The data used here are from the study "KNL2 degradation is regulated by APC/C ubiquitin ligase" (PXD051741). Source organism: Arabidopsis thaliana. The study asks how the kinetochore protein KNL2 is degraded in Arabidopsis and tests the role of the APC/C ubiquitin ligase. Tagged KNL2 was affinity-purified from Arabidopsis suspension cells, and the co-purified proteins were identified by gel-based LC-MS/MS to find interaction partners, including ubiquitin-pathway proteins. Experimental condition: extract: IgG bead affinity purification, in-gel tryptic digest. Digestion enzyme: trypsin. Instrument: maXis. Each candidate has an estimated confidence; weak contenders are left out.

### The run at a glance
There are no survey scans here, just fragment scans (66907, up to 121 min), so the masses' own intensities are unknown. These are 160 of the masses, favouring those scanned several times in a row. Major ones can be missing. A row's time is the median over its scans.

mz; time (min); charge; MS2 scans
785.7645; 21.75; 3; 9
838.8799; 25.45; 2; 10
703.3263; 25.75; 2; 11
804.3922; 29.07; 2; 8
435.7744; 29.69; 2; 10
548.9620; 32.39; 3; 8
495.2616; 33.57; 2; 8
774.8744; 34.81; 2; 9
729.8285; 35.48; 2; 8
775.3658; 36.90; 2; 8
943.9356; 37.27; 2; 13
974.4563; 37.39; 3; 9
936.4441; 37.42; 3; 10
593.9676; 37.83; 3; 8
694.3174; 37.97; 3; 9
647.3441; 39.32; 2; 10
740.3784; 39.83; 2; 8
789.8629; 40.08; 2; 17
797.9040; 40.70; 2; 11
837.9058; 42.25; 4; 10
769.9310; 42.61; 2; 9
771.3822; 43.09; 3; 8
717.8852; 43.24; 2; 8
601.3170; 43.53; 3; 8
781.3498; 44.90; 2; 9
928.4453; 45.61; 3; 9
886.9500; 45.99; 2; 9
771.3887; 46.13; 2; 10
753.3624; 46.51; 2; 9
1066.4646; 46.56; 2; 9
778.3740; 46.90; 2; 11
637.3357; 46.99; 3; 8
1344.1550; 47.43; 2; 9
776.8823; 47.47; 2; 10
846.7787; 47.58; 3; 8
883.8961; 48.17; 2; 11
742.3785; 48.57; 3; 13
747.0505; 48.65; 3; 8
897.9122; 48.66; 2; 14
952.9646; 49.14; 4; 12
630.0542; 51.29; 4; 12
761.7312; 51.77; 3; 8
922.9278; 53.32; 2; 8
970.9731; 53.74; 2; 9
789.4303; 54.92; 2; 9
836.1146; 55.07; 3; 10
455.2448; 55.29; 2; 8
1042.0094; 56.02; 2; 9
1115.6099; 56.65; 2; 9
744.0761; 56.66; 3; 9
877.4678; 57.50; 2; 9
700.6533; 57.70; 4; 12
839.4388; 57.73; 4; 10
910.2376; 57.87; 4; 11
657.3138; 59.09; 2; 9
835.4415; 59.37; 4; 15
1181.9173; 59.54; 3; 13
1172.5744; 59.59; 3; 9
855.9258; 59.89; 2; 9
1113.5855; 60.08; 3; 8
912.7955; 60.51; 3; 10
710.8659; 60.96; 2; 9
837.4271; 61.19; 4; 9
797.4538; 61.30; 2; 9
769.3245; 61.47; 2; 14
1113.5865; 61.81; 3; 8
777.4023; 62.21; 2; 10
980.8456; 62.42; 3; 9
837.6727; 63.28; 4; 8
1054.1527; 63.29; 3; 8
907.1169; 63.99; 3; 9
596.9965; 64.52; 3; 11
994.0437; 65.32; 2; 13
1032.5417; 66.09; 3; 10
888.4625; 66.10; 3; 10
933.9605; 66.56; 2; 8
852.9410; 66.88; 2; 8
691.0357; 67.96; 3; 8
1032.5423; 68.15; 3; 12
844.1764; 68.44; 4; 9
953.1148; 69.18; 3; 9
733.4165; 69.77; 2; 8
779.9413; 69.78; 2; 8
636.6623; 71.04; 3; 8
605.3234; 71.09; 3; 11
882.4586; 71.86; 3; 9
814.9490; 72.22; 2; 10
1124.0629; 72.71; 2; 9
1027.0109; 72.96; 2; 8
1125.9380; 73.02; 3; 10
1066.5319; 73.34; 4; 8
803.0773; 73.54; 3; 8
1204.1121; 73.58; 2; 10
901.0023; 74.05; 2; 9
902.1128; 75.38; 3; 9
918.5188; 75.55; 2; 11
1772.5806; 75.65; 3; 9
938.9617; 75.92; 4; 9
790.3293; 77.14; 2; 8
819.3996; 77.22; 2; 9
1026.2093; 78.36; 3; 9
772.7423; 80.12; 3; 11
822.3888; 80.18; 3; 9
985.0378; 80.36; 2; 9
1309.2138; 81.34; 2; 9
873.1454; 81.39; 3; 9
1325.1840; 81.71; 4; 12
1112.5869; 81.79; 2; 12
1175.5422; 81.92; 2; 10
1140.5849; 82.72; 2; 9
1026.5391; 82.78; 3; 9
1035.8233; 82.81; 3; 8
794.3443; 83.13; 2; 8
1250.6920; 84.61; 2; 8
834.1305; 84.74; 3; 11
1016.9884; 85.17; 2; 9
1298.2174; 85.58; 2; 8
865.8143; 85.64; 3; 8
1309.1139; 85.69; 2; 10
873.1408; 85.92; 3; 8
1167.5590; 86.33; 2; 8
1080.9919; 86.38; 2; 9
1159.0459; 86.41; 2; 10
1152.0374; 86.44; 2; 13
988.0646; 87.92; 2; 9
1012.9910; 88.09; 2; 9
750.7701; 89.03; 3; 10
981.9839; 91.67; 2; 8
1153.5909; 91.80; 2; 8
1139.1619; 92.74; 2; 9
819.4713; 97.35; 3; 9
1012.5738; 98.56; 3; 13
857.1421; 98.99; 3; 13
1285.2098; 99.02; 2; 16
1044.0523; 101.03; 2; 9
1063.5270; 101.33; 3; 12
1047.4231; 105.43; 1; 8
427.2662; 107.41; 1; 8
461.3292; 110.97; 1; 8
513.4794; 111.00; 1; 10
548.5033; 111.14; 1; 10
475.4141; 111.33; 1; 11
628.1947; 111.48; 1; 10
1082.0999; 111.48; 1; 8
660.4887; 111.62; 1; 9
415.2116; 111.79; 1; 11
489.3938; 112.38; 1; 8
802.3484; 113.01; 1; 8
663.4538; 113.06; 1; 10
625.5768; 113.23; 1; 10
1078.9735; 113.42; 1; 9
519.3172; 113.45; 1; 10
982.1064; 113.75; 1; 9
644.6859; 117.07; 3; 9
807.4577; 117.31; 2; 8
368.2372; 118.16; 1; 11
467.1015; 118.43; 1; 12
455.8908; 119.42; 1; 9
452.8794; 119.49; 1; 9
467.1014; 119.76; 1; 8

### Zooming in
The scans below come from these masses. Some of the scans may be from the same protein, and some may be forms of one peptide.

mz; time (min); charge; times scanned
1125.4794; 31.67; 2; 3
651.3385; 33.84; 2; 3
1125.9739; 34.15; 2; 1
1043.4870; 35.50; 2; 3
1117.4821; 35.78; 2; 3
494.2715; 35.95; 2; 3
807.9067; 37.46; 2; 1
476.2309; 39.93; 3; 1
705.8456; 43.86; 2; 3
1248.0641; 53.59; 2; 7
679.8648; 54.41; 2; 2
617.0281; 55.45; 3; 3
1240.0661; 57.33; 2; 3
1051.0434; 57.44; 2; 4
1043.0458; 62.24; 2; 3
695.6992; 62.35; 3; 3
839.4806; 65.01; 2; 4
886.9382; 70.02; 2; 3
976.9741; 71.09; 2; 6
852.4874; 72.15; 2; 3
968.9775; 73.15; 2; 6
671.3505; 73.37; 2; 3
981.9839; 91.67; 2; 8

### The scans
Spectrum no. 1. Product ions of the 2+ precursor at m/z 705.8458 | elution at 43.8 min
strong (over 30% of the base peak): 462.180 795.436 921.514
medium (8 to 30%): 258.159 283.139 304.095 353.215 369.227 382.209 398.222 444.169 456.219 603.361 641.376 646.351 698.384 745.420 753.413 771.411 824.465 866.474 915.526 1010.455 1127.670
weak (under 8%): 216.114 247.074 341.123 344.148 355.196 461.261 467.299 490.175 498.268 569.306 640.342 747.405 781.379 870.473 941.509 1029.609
Peak identities:
ion	m/z
y9+	921.514
a4+	462.180
y4+	456.219
b3+	304.095
internal-PALA	353.215
internal-PALAIH	603.361
y8+	824.465
y5+	569.306
y6+	640.342
b4+	490.175
y9++	461.261
b2+	247.074
Assignment: MDGWPALAIHGDK
Posterior probability: 99%
Protein: DEAD-box ATP-dependent RNA helicase 30 (RH30, Q8W4R3)

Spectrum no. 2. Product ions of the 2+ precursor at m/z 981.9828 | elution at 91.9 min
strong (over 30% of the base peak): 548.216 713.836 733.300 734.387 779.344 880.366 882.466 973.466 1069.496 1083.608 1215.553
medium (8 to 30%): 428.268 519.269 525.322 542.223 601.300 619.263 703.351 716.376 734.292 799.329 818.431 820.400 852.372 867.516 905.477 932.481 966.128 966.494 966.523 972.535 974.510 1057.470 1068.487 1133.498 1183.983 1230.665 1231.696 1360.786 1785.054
Peak identities:
ion	m/z
b7+	880.366
y10+	1083.608
b4+	548.216
b6+	733.300
prec-NH3++	973.466
b5+	619.263
a7+	852.372
y11+	1230.665
Assignment: (+26.02)-MFQDANFPDNILEAIAK
Posterior probability: 40%
Protein: DEAD-box ATP-dependent RNA helicase 30 (RH30, Q8W4R3), if the peptide is right

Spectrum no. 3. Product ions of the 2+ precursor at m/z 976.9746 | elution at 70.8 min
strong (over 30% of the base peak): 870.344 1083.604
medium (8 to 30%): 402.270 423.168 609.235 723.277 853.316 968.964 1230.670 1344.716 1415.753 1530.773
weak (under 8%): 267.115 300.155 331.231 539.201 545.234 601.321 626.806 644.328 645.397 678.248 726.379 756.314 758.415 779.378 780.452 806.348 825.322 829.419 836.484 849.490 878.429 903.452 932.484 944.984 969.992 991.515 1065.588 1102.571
Peak identities:
ion	m/z
y10+	1083.604
b7+	870.344
y11+	1230.670
y12+	1344.716
b6+	723.277
b3+	423.168
y14+	1530.773
b5+	609.235
y13+	1415.753
y4+	402.270
b7-NH3+	853.316
b7-CH4SO+	806.348
y3+	331.231
y10-H2O+	1065.588
b5-CH4SO+	545.234
a2+	267.115
y16++	903.452
Assignment: M(+15.99)FQDANFPDNILEAIAK
Posterior probability: 99%
Protein: DEAD-box ATP-dependent RNA helicase 30 (RH30, Q8W4R3)

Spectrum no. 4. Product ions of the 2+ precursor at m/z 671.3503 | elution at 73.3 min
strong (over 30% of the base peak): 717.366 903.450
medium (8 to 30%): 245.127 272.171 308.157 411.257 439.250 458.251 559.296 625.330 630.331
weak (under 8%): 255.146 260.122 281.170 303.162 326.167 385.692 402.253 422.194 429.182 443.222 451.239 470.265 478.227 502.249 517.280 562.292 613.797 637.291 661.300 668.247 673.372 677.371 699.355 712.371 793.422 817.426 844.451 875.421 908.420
Peak identities:
ion	m/z
y6+	717.366
y7+	903.450
y5+	630.331
b5+	625.330
y4+	559.296
b4+	439.250
y3+	458.251
y2+	272.171
b3-H2O+	308.157
a4+	411.257
b3+	326.167
y2-NH3+	255.146
y6-H2O+	699.355
internal-SAT	260.122
y7-H2O++	443.222
b6+	712.371
Assignment: (-17.03)-QTLLWSATWPR
Posterior probability: 99%
Protein: DEAD-box ATP-dependent RNA helicase 30 (RH30, Q8W4R3)

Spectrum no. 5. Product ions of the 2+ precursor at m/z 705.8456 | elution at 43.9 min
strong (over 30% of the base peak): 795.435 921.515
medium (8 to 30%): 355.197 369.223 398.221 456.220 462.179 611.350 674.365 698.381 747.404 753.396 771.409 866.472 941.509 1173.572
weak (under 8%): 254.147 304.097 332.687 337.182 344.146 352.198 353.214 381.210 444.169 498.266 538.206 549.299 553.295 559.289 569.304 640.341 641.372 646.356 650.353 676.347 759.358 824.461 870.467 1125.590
The same precursor as scan 1 and at about the same time. Recurring here: scan 1's b3+, y4+, y5+, y6+, y8+ and y9+.
Peak identities:
ion	m/z
y9+	921.515
y4+	456.220
y8+	824.461
y5+	569.304
b3+	304.097
y6+	640.341
Assignment: MDGWPALAIHGDK
Posterior probability: 99%
Protein: DEAD-box ATP-dependent RNA helicase 30 (RH30, Q8W4R3)

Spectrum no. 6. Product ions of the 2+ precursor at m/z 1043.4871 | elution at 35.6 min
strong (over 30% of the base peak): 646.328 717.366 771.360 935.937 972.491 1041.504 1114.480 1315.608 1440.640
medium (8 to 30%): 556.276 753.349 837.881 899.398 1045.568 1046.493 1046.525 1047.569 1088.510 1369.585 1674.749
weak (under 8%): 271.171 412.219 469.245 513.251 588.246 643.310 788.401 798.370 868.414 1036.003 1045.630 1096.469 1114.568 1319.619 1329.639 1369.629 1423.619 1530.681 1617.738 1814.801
Peak identities:
ion	m/z
y5+	646.328
y9+	972.491
b9+	771.360
y12+	1315.608
y18++	935.937
b16+	1440.640
y6+	717.366
b12+	1114.480
b9-H2O+	753.349
b7+	556.276
y16+	1674.749
b15+	1369.585
y16++	837.881
b19+	1814.801
b8+	643.310
y15+	1617.738
b6+	469.245
b10+	868.414
y7+	788.401
y14+	1530.681
b5+	412.219
b16-NH3+	1423.619
b12-H2O+	1096.469
Assignment: SGAPVGSSQPMDPSAAPYNPR
Posterior probability: 99%
Protein: DEAD-box ATP-dependent RNA helicase 30 (RH30, Q8W4R3)

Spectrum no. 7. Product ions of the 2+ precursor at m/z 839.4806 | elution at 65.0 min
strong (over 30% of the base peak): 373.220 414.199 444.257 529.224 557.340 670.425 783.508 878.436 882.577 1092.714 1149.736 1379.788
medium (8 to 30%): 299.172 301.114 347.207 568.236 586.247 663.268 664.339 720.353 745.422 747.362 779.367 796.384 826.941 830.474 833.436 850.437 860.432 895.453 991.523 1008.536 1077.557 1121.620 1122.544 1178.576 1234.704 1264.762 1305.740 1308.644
Peak identities:
ion	m/z
y7+	783.508
y4+	444.257
y5+	557.340
y3+	373.220
y11+	1149.736
y10+	1092.714
y6+	670.425
y8+	882.577
y13+	1379.788
b5+	529.224
b4+	414.199
y12+	1264.762
b9+	895.453
prec-H2O++	830.474
b11+	1121.620
b8+	796.384
b10+	1008.536
b12+	1234.704
b3+	299.172
b6+	586.247
b6-H2O+	568.236
y14-H2O++	745.422
internal-GQD	301.114
b13+	1305.740
Assignment: LGQDDGPIVLILAPTR
Posterior probability: 99%
Protein: DEAD-box ATP-dependent RNA helicase 30 (RH30, Q8W4R3)

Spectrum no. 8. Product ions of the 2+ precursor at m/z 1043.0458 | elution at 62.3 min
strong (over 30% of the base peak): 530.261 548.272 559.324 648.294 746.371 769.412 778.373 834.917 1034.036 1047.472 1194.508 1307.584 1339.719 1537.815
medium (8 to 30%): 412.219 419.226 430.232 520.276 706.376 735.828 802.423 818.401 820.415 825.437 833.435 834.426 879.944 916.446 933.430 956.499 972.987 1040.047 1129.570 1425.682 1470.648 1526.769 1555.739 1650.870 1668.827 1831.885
Peak identities:
ion	m/z
y14+	1537.815
y5+	559.324
b5+	548.272
y12+	1339.719
prec-H2O++	1034.036
b7+	746.371
y14++	769.412
b5-H2O+	530.261
y7+	802.423
b14+	1526.769
y10+	1129.570
a5+	520.276
b9+	956.499
b4+	419.226
Assignment: LGFTEPTPIQAQGWPMALK
Posterior probability: 90%
Protein: DEAD-box ATP-dependent RNA helicase 30 (RH30, Q8W4R3)

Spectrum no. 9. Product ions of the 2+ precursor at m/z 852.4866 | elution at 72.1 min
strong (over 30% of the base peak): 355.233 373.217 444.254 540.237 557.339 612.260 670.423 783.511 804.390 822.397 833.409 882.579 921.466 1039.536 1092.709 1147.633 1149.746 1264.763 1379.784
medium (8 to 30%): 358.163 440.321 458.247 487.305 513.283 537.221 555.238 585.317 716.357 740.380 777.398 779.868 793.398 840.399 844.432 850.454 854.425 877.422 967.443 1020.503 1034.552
Peak identities:
ion	m/z
b6+	612.260
y5+	557.339
y3+	373.217
y6+	670.423
b9+	921.466
b8-H2O+	804.390
b8+	822.397
y10+	1092.709
y11+	1149.746
y7+	783.511
y4+	444.254
y8+	882.579
y12+	1264.763
y13+	1379.784
b11+	1147.633
b5+	555.238
b10+	1034.552
b5-H2O+	537.221
Assignment: (+26.02)-LGQDDGPIVLILAPTR
Posterior probability: 50%
Protein: DEAD-box ATP-dependent RNA helicase 30 (RH30, Q8W4R3), if the peptide is right

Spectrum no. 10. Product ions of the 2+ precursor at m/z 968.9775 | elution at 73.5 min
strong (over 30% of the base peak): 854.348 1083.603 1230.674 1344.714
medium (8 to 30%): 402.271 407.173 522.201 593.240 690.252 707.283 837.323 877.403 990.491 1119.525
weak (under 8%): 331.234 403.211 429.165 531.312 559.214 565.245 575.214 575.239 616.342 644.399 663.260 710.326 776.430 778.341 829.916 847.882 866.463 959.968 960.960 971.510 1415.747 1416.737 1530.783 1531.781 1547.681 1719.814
Relative to scan 3, the neutral mass is about 15.99 Da lighter. Recurring here: that scan's y3+, y4+, y10+, y11+, y12+, y13+ and y14+. Moved by the same mass: scan 3's b3+ to 407.173, b5+ to 593.240, b6+ to 707.283, b7+ to 854.348.
Peak identities:
ion	m/z
y10+	1083.603
y12+	1344.714
y11+	1230.674
b7+	854.348
b6-NH3+	690.252
b5+	593.240
b7-NH3+	837.323
y4+	402.271
b3+	407.173
b6+	707.283
b4+	522.201
y14+ 13C	1531.781
y14+	1530.783
y3+	331.234
y6+	644.399
b15+	1719.814
y15++	829.916
y5+	531.312
prec-H2O++	959.968
y13+	1415.747
a5+	565.245
Assignment: MFQDANFPDNILEAIAK
Posterior probability: 99%
Protein: DEAD-box ATP-dependent RNA helicase 30 (RH30, Q8W4R3)

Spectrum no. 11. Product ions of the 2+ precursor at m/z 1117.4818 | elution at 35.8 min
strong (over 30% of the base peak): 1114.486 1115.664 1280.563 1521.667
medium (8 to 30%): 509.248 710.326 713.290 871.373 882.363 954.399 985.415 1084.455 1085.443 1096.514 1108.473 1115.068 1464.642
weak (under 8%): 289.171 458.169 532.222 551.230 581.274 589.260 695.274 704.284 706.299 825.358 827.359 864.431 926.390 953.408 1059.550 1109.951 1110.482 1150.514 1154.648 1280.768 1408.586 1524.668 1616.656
Peak identities:
ion	m/z
y15+	1521.667
y12+	1280.563
b11+	954.399
prec-H2O++	1108.473
y8+	882.363
b8+	713.290
y14+	1464.642
y6+	710.326
y4+	509.248
y21++	985.415
y10+	1084.455
y17++	871.373
b8-H2O+	695.274
y9+	953.408
b17+	1524.668
b13+	1150.514
b7-H2O+	532.222
y7+	825.358
Assignment: YTGGGGGYGPSPVMAGDNSGYNR
Posterior probability: 99%
Protein: DEAD-box ATP-dependent RNA helicase 30 (RH30, Q8W4R3)

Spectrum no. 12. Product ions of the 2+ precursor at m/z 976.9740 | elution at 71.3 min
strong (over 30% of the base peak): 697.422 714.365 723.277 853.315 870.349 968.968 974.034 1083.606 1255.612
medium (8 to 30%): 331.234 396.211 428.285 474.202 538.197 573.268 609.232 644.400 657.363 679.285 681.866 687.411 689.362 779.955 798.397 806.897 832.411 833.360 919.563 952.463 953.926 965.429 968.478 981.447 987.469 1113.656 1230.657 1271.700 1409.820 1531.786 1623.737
Same precursor as scan 3 and at about the same time. Recurring here: that scan's b5+, b6+, b7+, y3+ and y10+.
Peak identities:
ion	m/z
y10+	1083.606
b7+	870.349
b7-NH3+	853.315
b6+	723.277
b4+	538.197
y3+	331.234
y6+	644.400
b5+	609.232
b4-CH4SO+	474.202
Assignment: M(+15.99)FQDANFPDNILEAIAK
Posterior probability: 90%
Protein: DEAD-box ATP-dependent RNA helicase 30 (RH30, Q8W4R3)

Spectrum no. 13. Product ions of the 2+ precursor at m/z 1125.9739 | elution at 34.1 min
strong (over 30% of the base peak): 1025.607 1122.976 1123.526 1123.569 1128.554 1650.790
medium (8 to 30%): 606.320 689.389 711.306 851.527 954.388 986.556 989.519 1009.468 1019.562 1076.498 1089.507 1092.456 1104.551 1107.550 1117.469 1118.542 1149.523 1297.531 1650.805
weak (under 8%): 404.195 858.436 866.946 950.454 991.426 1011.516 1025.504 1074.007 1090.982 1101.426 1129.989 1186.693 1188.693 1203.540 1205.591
Peak identities:
ion	m/z
prec-NH3++	1117.469
b11+	954.388
y6+	711.306
b14+	1297.531
y10+	1101.426
Assignment: YTGGGGGYGPSPVM(+15.99)AGDNSGYN(+0.98)R
Posterior probability: 30%
Alternatives: YTGGGGGYGPSPVM(+15.99)AGDN(+0.98)SGYNR (25%)
Protein: DEAD-box ATP-dependent RNA helicase 30 (RH30, Q8W4R3), if the peptide is right

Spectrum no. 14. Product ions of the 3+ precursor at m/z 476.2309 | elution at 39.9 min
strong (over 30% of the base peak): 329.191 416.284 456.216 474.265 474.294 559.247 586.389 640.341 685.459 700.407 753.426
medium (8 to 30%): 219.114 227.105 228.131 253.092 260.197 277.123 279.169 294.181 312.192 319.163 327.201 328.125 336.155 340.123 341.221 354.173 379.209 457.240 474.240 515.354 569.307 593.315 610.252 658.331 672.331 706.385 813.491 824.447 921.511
Relative to scan 1, the neutral mass is about 15.99 Da heavier. Shared peaks include scan 1's y4+, y5+, y6+, y8+ and y9+.
Peak identities:
ion	m/z
y4+	456.216
y6+	640.341
y7+	753.426
y8+	824.447
y5+	569.307
internal-AIHG	379.209
y9+	921.511
y3+	319.163
Assignment: M(+15.99)DGWPALAIHGDK
Posterior probability: 98%
Protein: DEAD-box ATP-dependent RNA helicase 30 (RH30, Q8W4R3)

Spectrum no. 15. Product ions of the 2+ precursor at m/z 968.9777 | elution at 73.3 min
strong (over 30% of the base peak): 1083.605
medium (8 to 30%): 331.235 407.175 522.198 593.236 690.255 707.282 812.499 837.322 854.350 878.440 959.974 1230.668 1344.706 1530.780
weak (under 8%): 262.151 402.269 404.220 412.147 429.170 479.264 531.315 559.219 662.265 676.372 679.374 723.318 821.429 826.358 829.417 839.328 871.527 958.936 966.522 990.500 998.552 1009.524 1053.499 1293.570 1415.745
Same precursor as scan 10 and at about the same time. The peaks in common include that scan's y3+, y4+, y5+, y10+, y11+, y12+, y13+ and y14+.
Peak identities:
ion	m/z
y10+	1083.605
b7+	854.350
y11+	1230.668
b6+	707.282
b7-NH3+	837.322
y12+	1344.706
y14+	1530.780
b6-NH3+	690.255
b3+	407.175
b5+	593.236
prec-H2O++	959.974
y3+	331.235
b4+	522.198
y5+	531.315
y13+	1415.745
y4+	402.269
internal-QDAN	429.170
y8+	871.527
a7+	826.358
b11+	1293.570
Assignment: MFQDANFPDNILEAIAK
Posterior probability: 99%
Protein: DEAD-box ATP-dependent RNA helicase 30 (RH30, Q8W4R3)

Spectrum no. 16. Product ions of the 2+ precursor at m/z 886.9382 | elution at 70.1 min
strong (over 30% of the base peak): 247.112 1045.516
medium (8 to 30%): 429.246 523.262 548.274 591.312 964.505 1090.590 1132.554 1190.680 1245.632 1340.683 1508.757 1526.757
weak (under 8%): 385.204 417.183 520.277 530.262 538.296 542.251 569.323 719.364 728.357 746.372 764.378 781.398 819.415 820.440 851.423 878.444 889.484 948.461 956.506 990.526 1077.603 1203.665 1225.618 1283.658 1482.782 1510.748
Relative to scan 8, the neutral mass is about 312.22 Da lighter. Recurring here: that scan's b5+, b7+, b9+ and b14+. Shifted by that mass: scan 8's y5+ to 247.112 (y2+ here), y14+ to 1225.618 (y11+ here).
Peak identities:
ion	m/z
y2+	247.112
b14+	1526.757
b13+	1340.683
b14-H2O+	1508.757
b5+	548.274
internal-PIQAQ	538.296
a5+	520.277
y11+	1225.618
b5-H2O+	530.262
b9+	956.506
b7+	746.372
b12+	1283.658
b7-H2O+	728.357
Assignment: LGFTEPTPIQAQGWPM
Posterior probability: 90%
Protein: DEAD-box ATP-dependent RNA helicase 30 (RH30, Q8W4R3)

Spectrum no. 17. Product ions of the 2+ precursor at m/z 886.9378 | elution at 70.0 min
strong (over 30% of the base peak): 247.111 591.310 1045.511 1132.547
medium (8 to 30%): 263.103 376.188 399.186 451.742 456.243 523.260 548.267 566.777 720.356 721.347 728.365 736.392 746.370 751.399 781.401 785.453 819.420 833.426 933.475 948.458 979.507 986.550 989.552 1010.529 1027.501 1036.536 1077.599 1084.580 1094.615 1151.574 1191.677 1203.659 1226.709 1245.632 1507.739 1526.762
The same precursor as scan 16 and at about the same time. Shared peaks include that scan's b5+, b7+, b14+ and y2+.
Peak identities:
ion	m/z
y2+	247.111
b14+	1526.762
b7-H2O+	728.365
b7+	746.370
b5+	548.267
y9+	1027.501
Assignment: LGFTEPTPIQAQGWPM
Posterior probability: 90%
Protein: DEAD-box ATP-dependent RNA helicase 30 (RH30, Q8W4R3)

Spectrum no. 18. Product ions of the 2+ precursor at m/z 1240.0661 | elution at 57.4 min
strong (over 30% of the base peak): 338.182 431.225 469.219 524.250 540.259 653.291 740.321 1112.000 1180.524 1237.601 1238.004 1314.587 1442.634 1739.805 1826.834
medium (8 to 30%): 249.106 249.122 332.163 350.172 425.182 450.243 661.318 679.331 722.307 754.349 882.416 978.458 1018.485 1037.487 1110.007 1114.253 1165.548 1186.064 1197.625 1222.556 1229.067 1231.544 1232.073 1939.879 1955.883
Peak identities:
ion	m/z
y12+	1442.634
b4+	524.250
b6+	740.321
y11+	1314.587
y4+	540.259
y15+	1739.805
b5+	653.291
y16+	1826.834
y2+	338.182
y3+	469.219
y6+	754.349
b10+	1165.548
b9+	1037.487
y7+	882.416
prec-NH3++	1231.544
y17+	1955.883
b17+	1939.879
b3+	425.182
b6-H2O+	722.307
Assignment: NFYVESPTVQAMTEQDVAMYR
Posterior probability: 99%
Protein: DEAD-box ATP-dependent RNA helicase 30 (RH30, Q8W4R3)

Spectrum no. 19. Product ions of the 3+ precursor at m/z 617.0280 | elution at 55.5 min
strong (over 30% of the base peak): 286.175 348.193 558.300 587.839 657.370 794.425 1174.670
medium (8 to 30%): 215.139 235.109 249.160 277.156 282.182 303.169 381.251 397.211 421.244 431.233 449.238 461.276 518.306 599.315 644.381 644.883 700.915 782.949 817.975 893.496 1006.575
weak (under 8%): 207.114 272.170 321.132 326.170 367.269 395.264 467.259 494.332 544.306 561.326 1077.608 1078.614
Peak identities:
ion	m/z
y11++	587.839
y7+	794.425
y11+	1174.670
internal-LAY	348.193
y5+	558.300
b3+	286.175
y6+	657.370
y8+	893.496
internal-AY	235.109
b2+	215.139
internal-LPA	282.182
b4+	449.238
internal-PALVH	518.306
internal-PALV	381.251
internal-YL-CO	249.160
internal-YL	277.156
b4-H2O+	431.233
internal-LAYL	461.276
y13++	700.915
y15++	817.975
a4+	421.244
y12++	644.381
y9+	1006.575
y10+ 13C	1078.614
y2+	272.170
b5-H2O+	544.306
internal-AY-CO	207.114
y10+	1077.608
internal-LLPA	395.264
Assignment: TLAYLLPALVHVSAQPR
Posterior probability: 99%
Protein: DEAD-box ATP-dependent RNA helicase 30 (RH30, Q8W4R3)

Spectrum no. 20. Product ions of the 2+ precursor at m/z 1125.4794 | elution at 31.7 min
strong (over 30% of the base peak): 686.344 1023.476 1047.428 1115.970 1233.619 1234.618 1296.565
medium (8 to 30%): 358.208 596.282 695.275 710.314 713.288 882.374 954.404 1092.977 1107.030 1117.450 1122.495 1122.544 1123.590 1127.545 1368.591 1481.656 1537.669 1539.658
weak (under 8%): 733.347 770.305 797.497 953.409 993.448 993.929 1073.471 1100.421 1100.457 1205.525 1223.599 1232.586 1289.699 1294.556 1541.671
Against scan 11, the neutral mass is about 16.00 Da heavier. Shared peaks include that scan's b8+, b11+, y6+, y8+ and y9+. Shifted by that mass: scan 11's y10+ to 1100.457, y12+ to 1296.565, y15+ to 1537.669.
Peak identities:
ion	m/z
y12+	1296.565
b8+	713.288
b11+	954.404
b8-H2O+	695.275
y8+	882.374
y15+	1537.669
y6+	710.314
y5+	596.282
b15+	1368.591
y10+	1100.457
b9+	770.305
y9+	953.409
Assignment: YTGGGGGYGPSPVM(+15.99)AGDNSGYNR
Posterior probability: 90%
Protein: DEAD-box ATP-dependent RNA helicase 30 (RH30, Q8W4R3)

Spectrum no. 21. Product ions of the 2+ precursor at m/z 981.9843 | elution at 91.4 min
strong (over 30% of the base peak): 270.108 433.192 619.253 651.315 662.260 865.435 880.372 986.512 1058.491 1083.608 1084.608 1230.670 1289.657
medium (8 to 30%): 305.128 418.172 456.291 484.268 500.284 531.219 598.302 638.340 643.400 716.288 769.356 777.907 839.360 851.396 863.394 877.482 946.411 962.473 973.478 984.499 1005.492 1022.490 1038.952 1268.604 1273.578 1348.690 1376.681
Peak identities:
ion	m/z
b7+	880.372
b3+	433.192
y10+ 13C	1084.608
b5+	619.253
y10+	1083.608
y11+	1230.670
prec-NH3++	973.478
b2+	305.128
Assignment: (+26.02)-MFQDANFPDNILEAIAK
Posterior probability: 40%
Protein: DEAD-box ATP-dependent RNA helicase 30 (RH30, Q8W4R3), if the peptide is right

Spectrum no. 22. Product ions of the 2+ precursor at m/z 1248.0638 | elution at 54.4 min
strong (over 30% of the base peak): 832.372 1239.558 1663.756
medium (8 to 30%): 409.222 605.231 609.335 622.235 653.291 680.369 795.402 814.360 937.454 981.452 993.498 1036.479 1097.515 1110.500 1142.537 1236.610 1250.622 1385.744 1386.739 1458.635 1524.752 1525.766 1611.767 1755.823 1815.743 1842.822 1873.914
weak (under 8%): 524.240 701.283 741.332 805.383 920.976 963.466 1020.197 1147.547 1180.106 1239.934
Compared with scan 18, the neutral mass is about 16.00 Da heavier. Shared peaks include that scan's b4+ and b5+. Moved by the same mass: that scan's y12+ to 1458.635, y15+ to 1755.823, y16+ to 1842.822.
Peak identities:
ion	m/z
prec-NH3++	1239.558
b11+	1236.610
b5+	653.291
y12+	1458.635
y16+	1842.822
y15+	1755.823
b4+	524.240
b10-H2O+	1147.547
Assignment: NFYVESPTVQAM(+15.99)TEQDVAMYR
Posterior probability: 60%
Alternatives: NFYVESPTVQAMTEQDVAM(+15.99)YR (30%)
Protein: DEAD-box ATP-dependent RNA helicase 30 (RH30, Q8W4R3)

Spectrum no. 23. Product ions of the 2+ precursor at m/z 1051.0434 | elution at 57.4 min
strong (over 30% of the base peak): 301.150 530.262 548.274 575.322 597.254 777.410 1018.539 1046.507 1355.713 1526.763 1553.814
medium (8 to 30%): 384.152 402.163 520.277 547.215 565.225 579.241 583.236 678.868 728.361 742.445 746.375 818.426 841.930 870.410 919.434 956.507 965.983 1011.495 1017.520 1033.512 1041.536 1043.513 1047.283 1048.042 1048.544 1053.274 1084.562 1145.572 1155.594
Relative to scan 8, the neutral mass is about 16.00 Da heavier. The peaks in common include that scan's b5+, b7+, b9+ and b14+. Shifted by that mass: that scan's y5+ to 575.322, y7+ to 818.426, y10+ to 1145.572, y12+ to 1355.713, y14+ to 1553.814.
Peak identities:
ion	m/z
y5+	575.322
y14+	1553.814
b5+	548.274
y14++	777.410
y12+	1355.713
b5-H2O+	530.262
b14+	1526.763
b7+	746.375
y7+	818.426
y10+	1145.572
y9+	1017.520
b11+	1155.594
a5+	520.277
y17++	965.983
b9+	956.507
b10+	1084.562
y15++	841.930
b7-H2O+	728.361
Assignment: LGFTEPTPIQAQGWPM(+15.99)ALK
Posterior probability: 99%
Protein: DEAD-box ATP-dependent RNA helicase 30 (RH30, Q8W4R3)

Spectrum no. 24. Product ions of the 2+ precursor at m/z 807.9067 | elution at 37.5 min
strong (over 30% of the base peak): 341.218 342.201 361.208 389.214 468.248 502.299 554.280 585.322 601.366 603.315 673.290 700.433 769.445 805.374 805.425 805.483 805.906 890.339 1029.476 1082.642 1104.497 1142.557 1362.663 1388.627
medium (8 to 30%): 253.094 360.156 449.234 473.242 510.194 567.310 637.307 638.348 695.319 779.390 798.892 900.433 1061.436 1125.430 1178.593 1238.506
Peak identities:
ion	m/z
y8+	1029.476
b3+	342.201
y9+	1142.557
y11+	1388.627
y10++	637.307
y7+	900.433
b4+	473.242
prec-H2O++	798.892
Assignment: LIDMLEC(+57.02)QHTNLK
Posterior probability: 90%
Protein: DEAD-box ATP-dependent RNA helicase 30 (RH30, Q8W4R3)

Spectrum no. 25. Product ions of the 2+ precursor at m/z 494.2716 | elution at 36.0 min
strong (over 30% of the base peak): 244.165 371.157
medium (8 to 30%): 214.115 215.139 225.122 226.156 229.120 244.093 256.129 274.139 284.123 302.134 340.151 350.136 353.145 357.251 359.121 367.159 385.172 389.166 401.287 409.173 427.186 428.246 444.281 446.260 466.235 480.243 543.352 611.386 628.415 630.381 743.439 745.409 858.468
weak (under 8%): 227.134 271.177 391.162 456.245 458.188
Peak identities:
ion	m/z
y2+	244.165
a2+	215.139
y4+	444.281
internal-DSVS	389.166
internal-DSV-H2O	284.123
y3+	357.251
y2-H2O+	226.156
y6+	630.381
b2-H2O+	225.122
y7+	745.409
y5+	543.352
b3-H2O+	340.151
internal-SVS	274.139
b4-H2O+	427.186
internal-SVS-H2O	256.129
internal-LD	229.120
internal-DSV	302.134
Assignment: ELDSVSLPK
Posterior probability: 99%
Protein: DEAD-box ATP-dependent RNA helicase 30 (RH30, Q8W4R3)

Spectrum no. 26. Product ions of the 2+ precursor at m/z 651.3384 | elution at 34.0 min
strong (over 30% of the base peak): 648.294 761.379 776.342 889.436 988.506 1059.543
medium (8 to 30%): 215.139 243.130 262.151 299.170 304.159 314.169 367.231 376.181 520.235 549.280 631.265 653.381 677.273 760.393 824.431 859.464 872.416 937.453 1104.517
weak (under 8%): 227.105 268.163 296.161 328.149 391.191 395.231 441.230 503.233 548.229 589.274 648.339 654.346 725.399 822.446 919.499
Peak identities:
ion	m/z
y7+	889.436
y6+	761.379
y5+	648.294
y8+	988.506
y9+	1059.543
y7-NH3+	872.416
y4+	520.235
b2+	243.130
b3+	314.169
a2+	215.139
y2+	262.151
internal-AVQ	299.170
y5-NH3+	631.265
b3-H2O+	296.161
y3+	391.191
b4-H2O+	395.231
Assignment: ELAVQIQEESR
Posterior probability: 99%
Protein: DEAD-box ATP-dependent RNA helicase 30 (RH30, Q8W4R3)

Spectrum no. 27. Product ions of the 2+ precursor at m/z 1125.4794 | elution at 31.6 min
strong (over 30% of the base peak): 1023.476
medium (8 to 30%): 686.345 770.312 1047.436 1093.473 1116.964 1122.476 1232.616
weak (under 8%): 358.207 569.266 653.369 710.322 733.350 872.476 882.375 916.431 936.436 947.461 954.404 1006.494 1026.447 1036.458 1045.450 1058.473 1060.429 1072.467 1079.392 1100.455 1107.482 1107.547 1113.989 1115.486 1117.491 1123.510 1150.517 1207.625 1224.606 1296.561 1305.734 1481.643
Same precursor as scan 20 and at about the same time. Recurring here: that scan's b9+, b11+, y6+, y8+, y10+ and y12+.
Peak identities:
ion	m/z
prec-NH3++	1116.964
b9+	770.312
b13+	1150.517
y6+	710.322
b11+	954.404
y8+	882.375
y10+	1100.455
y12+	1296.561
Assignment: YTGGGGGYGPSPVM(+15.99)AGDNSGYNR
Posterior probability: 60%
Protein: DEAD-box ATP-dependent RNA helicase 30 (RH30, Q8W4R3), if the peptide is right

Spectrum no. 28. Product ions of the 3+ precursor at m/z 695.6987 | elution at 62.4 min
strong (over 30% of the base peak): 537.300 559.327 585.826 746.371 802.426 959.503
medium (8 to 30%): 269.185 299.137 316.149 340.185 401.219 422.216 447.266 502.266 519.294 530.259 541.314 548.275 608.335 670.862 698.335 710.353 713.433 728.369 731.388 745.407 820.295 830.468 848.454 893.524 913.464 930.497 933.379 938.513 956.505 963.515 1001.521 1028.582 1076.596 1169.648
Same neutral mass as scan 8, in a different charge state and at about the same time. The peaks in common include that scan's b5+, b7+, b9+, y5+ and y7+.
Peak identities:
ion	m/z
y5+	559.327
y7+	802.426
b7+	746.371
internal-PTPIQ	537.300
b9+	956.505
b4-H2O+	401.219
y9+	1001.521
b5-H2O+	530.259
b7-H2O+	728.369
b5+	548.275
y8-NH3+	913.464
y6+	745.407
internal-PTPIQA	608.335
y8+	930.497
Assignment: LGFTEPTPIQAQGWPMALK
Posterior probability: 90%
Protein: DEAD-box ATP-dependent RNA helicase 30 (RH30, Q8W4R3)

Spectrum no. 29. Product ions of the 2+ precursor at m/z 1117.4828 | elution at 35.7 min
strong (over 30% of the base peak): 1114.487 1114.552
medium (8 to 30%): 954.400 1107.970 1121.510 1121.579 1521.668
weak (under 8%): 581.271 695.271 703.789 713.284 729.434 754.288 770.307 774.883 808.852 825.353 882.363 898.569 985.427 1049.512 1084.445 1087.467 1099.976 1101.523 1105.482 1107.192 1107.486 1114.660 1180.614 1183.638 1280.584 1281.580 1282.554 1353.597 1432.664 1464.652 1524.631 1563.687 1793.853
The same precursor as scan 11 and at about the same time. Shared peaks include scan 11's b11+, y7+, y8+, y10+, y12+, y14+, y15+ and y21++.
Peak identities:
ion	m/z
y15+	1521.668
b11+	954.400
y21++	985.427
b8+	713.284
b14+	1281.580
y8+	882.363
y10+	1084.445
y14+	1464.652
b8-H2O+	695.271
y12+	1280.584
y7+	825.353
b17+	1524.631
b9+	770.307
Assignment: YTGGGGGYGPSPVMAGDNSGYNR
Posterior probability: 90%
Protein: DEAD-box ATP-dependent RNA helicase 30 (RH30, Q8W4R3)

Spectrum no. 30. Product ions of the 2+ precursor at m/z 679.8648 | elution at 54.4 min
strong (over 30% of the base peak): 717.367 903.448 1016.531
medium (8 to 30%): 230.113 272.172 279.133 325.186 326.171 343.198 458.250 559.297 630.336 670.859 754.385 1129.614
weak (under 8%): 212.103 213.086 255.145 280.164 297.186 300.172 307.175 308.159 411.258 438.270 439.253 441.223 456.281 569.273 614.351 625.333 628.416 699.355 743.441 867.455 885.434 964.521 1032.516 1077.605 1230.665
Relative to scan 4, this peptide measures about 17.03 Da heavier. The peaks in common include that scan's y2+, y3+, y4+, y5+, y6+ and y7+. Shifted by that mass: that scan's b3+ to 343.198, b4+ to 456.281.
Peak identities:
ion	m/z
y7+	903.448
y6+	717.367
y8+	1016.531
y9+	1129.614
y5+	630.336
prec-H2O++	670.859
b3-H2O+	325.186
b3+	343.198
y4+	559.297
y2+	272.172
y3+	458.250
b2+	230.113
b3-NH3+	326.171
b4-NH3+	439.253
b5-NH3+	625.333
b4-H2O+	438.270
y2-NH3+	255.145
y10+	1230.665
b2-H2O+	212.103
y3-NH3+	441.223
b4+	456.281
b2-NH3+	213.086
y7-H2O+	885.434
internal-LW	300.172
y6-H2O+	699.355
Assignment: QTLLWSATWPR
Posterior probability: 99%
Protein: DEAD-box ATP-dependent RNA helicase 30 (RH30, Q8W4R3)

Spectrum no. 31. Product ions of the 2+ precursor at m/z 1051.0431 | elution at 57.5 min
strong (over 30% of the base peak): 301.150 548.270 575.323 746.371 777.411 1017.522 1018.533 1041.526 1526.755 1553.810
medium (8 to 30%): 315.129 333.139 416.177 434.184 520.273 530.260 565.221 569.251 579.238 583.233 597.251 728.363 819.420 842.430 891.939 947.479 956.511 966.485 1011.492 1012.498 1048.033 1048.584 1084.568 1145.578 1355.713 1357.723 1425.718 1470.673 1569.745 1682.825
Same precursor as scan 23 and at about the same time. Shared peaks include that scan's b10+, b14+, y5+, y9+, y10+, y12+, y14+ and y14++.
Peak identities:
ion	m/z
y14+	1553.810
y5+	575.323
b5+	548.270
y14++	777.411
y9+ 13C	1018.533
b7+	746.371
b14+	1526.755
y9+	1017.522
y10+	1145.578
a5+	520.273
y12+	1355.713
b5-H2O+	530.260
b10+	1084.568
b9+	956.511
b7-H2O+	728.363
Assignment: LGFTEPTPIQAQGWPM(+15.99)ALK
Posterior probability: 90%
Protein: DEAD-box ATP-dependent RNA helicase 30 (RH30, Q8W4R3)

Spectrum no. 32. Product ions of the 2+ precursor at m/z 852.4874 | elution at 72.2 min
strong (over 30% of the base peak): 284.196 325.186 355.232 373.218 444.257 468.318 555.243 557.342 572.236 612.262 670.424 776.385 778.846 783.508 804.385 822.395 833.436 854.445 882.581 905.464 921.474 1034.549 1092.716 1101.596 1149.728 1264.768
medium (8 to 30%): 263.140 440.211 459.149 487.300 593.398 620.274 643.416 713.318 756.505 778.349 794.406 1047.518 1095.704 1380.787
Against scan 7, this peptide measures about 26.01 Da heavier. Recurring here: that scan's y4+, y5+, y6+, y7+, y8+, y10+, y11+ and y12+. Shifted by that mass: scan 7's b3+ to 325.186, b4+ to 440.211, b5+ to 555.243, b6+ to 612.262, b8+ to 822.395.
Peak identities:
ion	m/z
y7+	783.508
b8+	822.395
y6+	670.424
b6+	612.262
y3+	373.218
y5+	557.342
y10+	1092.716
y4+	444.257
y8+	882.581
b10+	1034.549
b5+	555.243
b3+	325.186
y12+	1264.768
b9+	921.474
y11+	1149.728
b8-H2O+	804.385
a8+	794.406
b4+	440.211
Assignment: (+26.02)-LGQDDGPIVLILAPTR
Posterior probability: 85%
Protein: DEAD-box ATP-dependent RNA helicase 30 (RH30, Q8W4R3)

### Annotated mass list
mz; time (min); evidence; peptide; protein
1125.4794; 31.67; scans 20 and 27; YTGGGGGYGPSPVM(+15.99)AGDNSGYNR; RH30
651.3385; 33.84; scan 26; ELAVQIQEESR; RH30
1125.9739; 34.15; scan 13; YTGGGGGYGPSPVM(+15.99)AGDNSGYN(+0.98)R (only a guess); RH30, if the peptide is right
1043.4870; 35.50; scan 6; SGAPVGSSQPMDPSAAPYNPR; RH30
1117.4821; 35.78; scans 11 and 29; YTGGGGGYGPSPVMAGDNSGYNR; RH30
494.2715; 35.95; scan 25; ELDSVSLPK; RH30
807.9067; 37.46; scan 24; LIDMLEC(+57.02)QHTNLK; RH30
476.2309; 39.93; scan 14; M(+15.99)DGWPALAIHGDK; RH30
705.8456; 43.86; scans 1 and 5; MDGWPALAIHGDK; RH30
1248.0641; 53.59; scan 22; NFYVESPTVQAM(+15.99)TEQDVAMYR (site uncertain); RH30
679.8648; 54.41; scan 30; QTLLWSATWPR; RH30
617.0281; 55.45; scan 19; TLAYLLPALVHVSAQPR; RH30
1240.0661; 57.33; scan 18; NFYVESPTVQAMTEQDVAMYR; RH30
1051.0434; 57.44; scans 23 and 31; LGFTEPTPIQAQGWPM(+15.99)ALK; RH30
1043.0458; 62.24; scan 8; LGFTEPTPIQAQGWPMALK; RH30
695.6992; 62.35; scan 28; LGFTEPTPIQAQGWPMALK; RH30
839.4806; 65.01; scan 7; LGQDDGPIVLILAPTR; RH30
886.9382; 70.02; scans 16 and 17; LGFTEPTPIQAQGWPM; RH30
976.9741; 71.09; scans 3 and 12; M(+15.99)FQDANFPDNILEAIAK; RH30
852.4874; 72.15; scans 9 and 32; (+26.02)-LGQDDGPIVLILAPTR; RH30
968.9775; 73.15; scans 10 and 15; MFQDANFPDNILEAIAK; RH30
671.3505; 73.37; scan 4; (-17.03)-QTLLWSATWPR; RH30
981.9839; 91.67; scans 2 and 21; (+26.02)-MFQDANFPDNILEAIAK (only a guess); RH30, if the peptide is right

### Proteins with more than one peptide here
- Scans 1, 3, 4, 5, 6, 7, 8, 10, 11, 12, 14, 15, 16, 17, 18, 19, 20, 22, 23, 24, 25, 26, 28, 29, 30, 31 and 32: 13 peptides of DEAD-box ATP-dependent RNA helicase 30 (RH30, Q8W4R3). These scans cover residues 18-61, 108-116, 128-148, 166-201, 216-259, 299-311, 345-355 and 432-444 of its 591 residues. Scans 2, 9, 13, 21 and 27 may belong here too.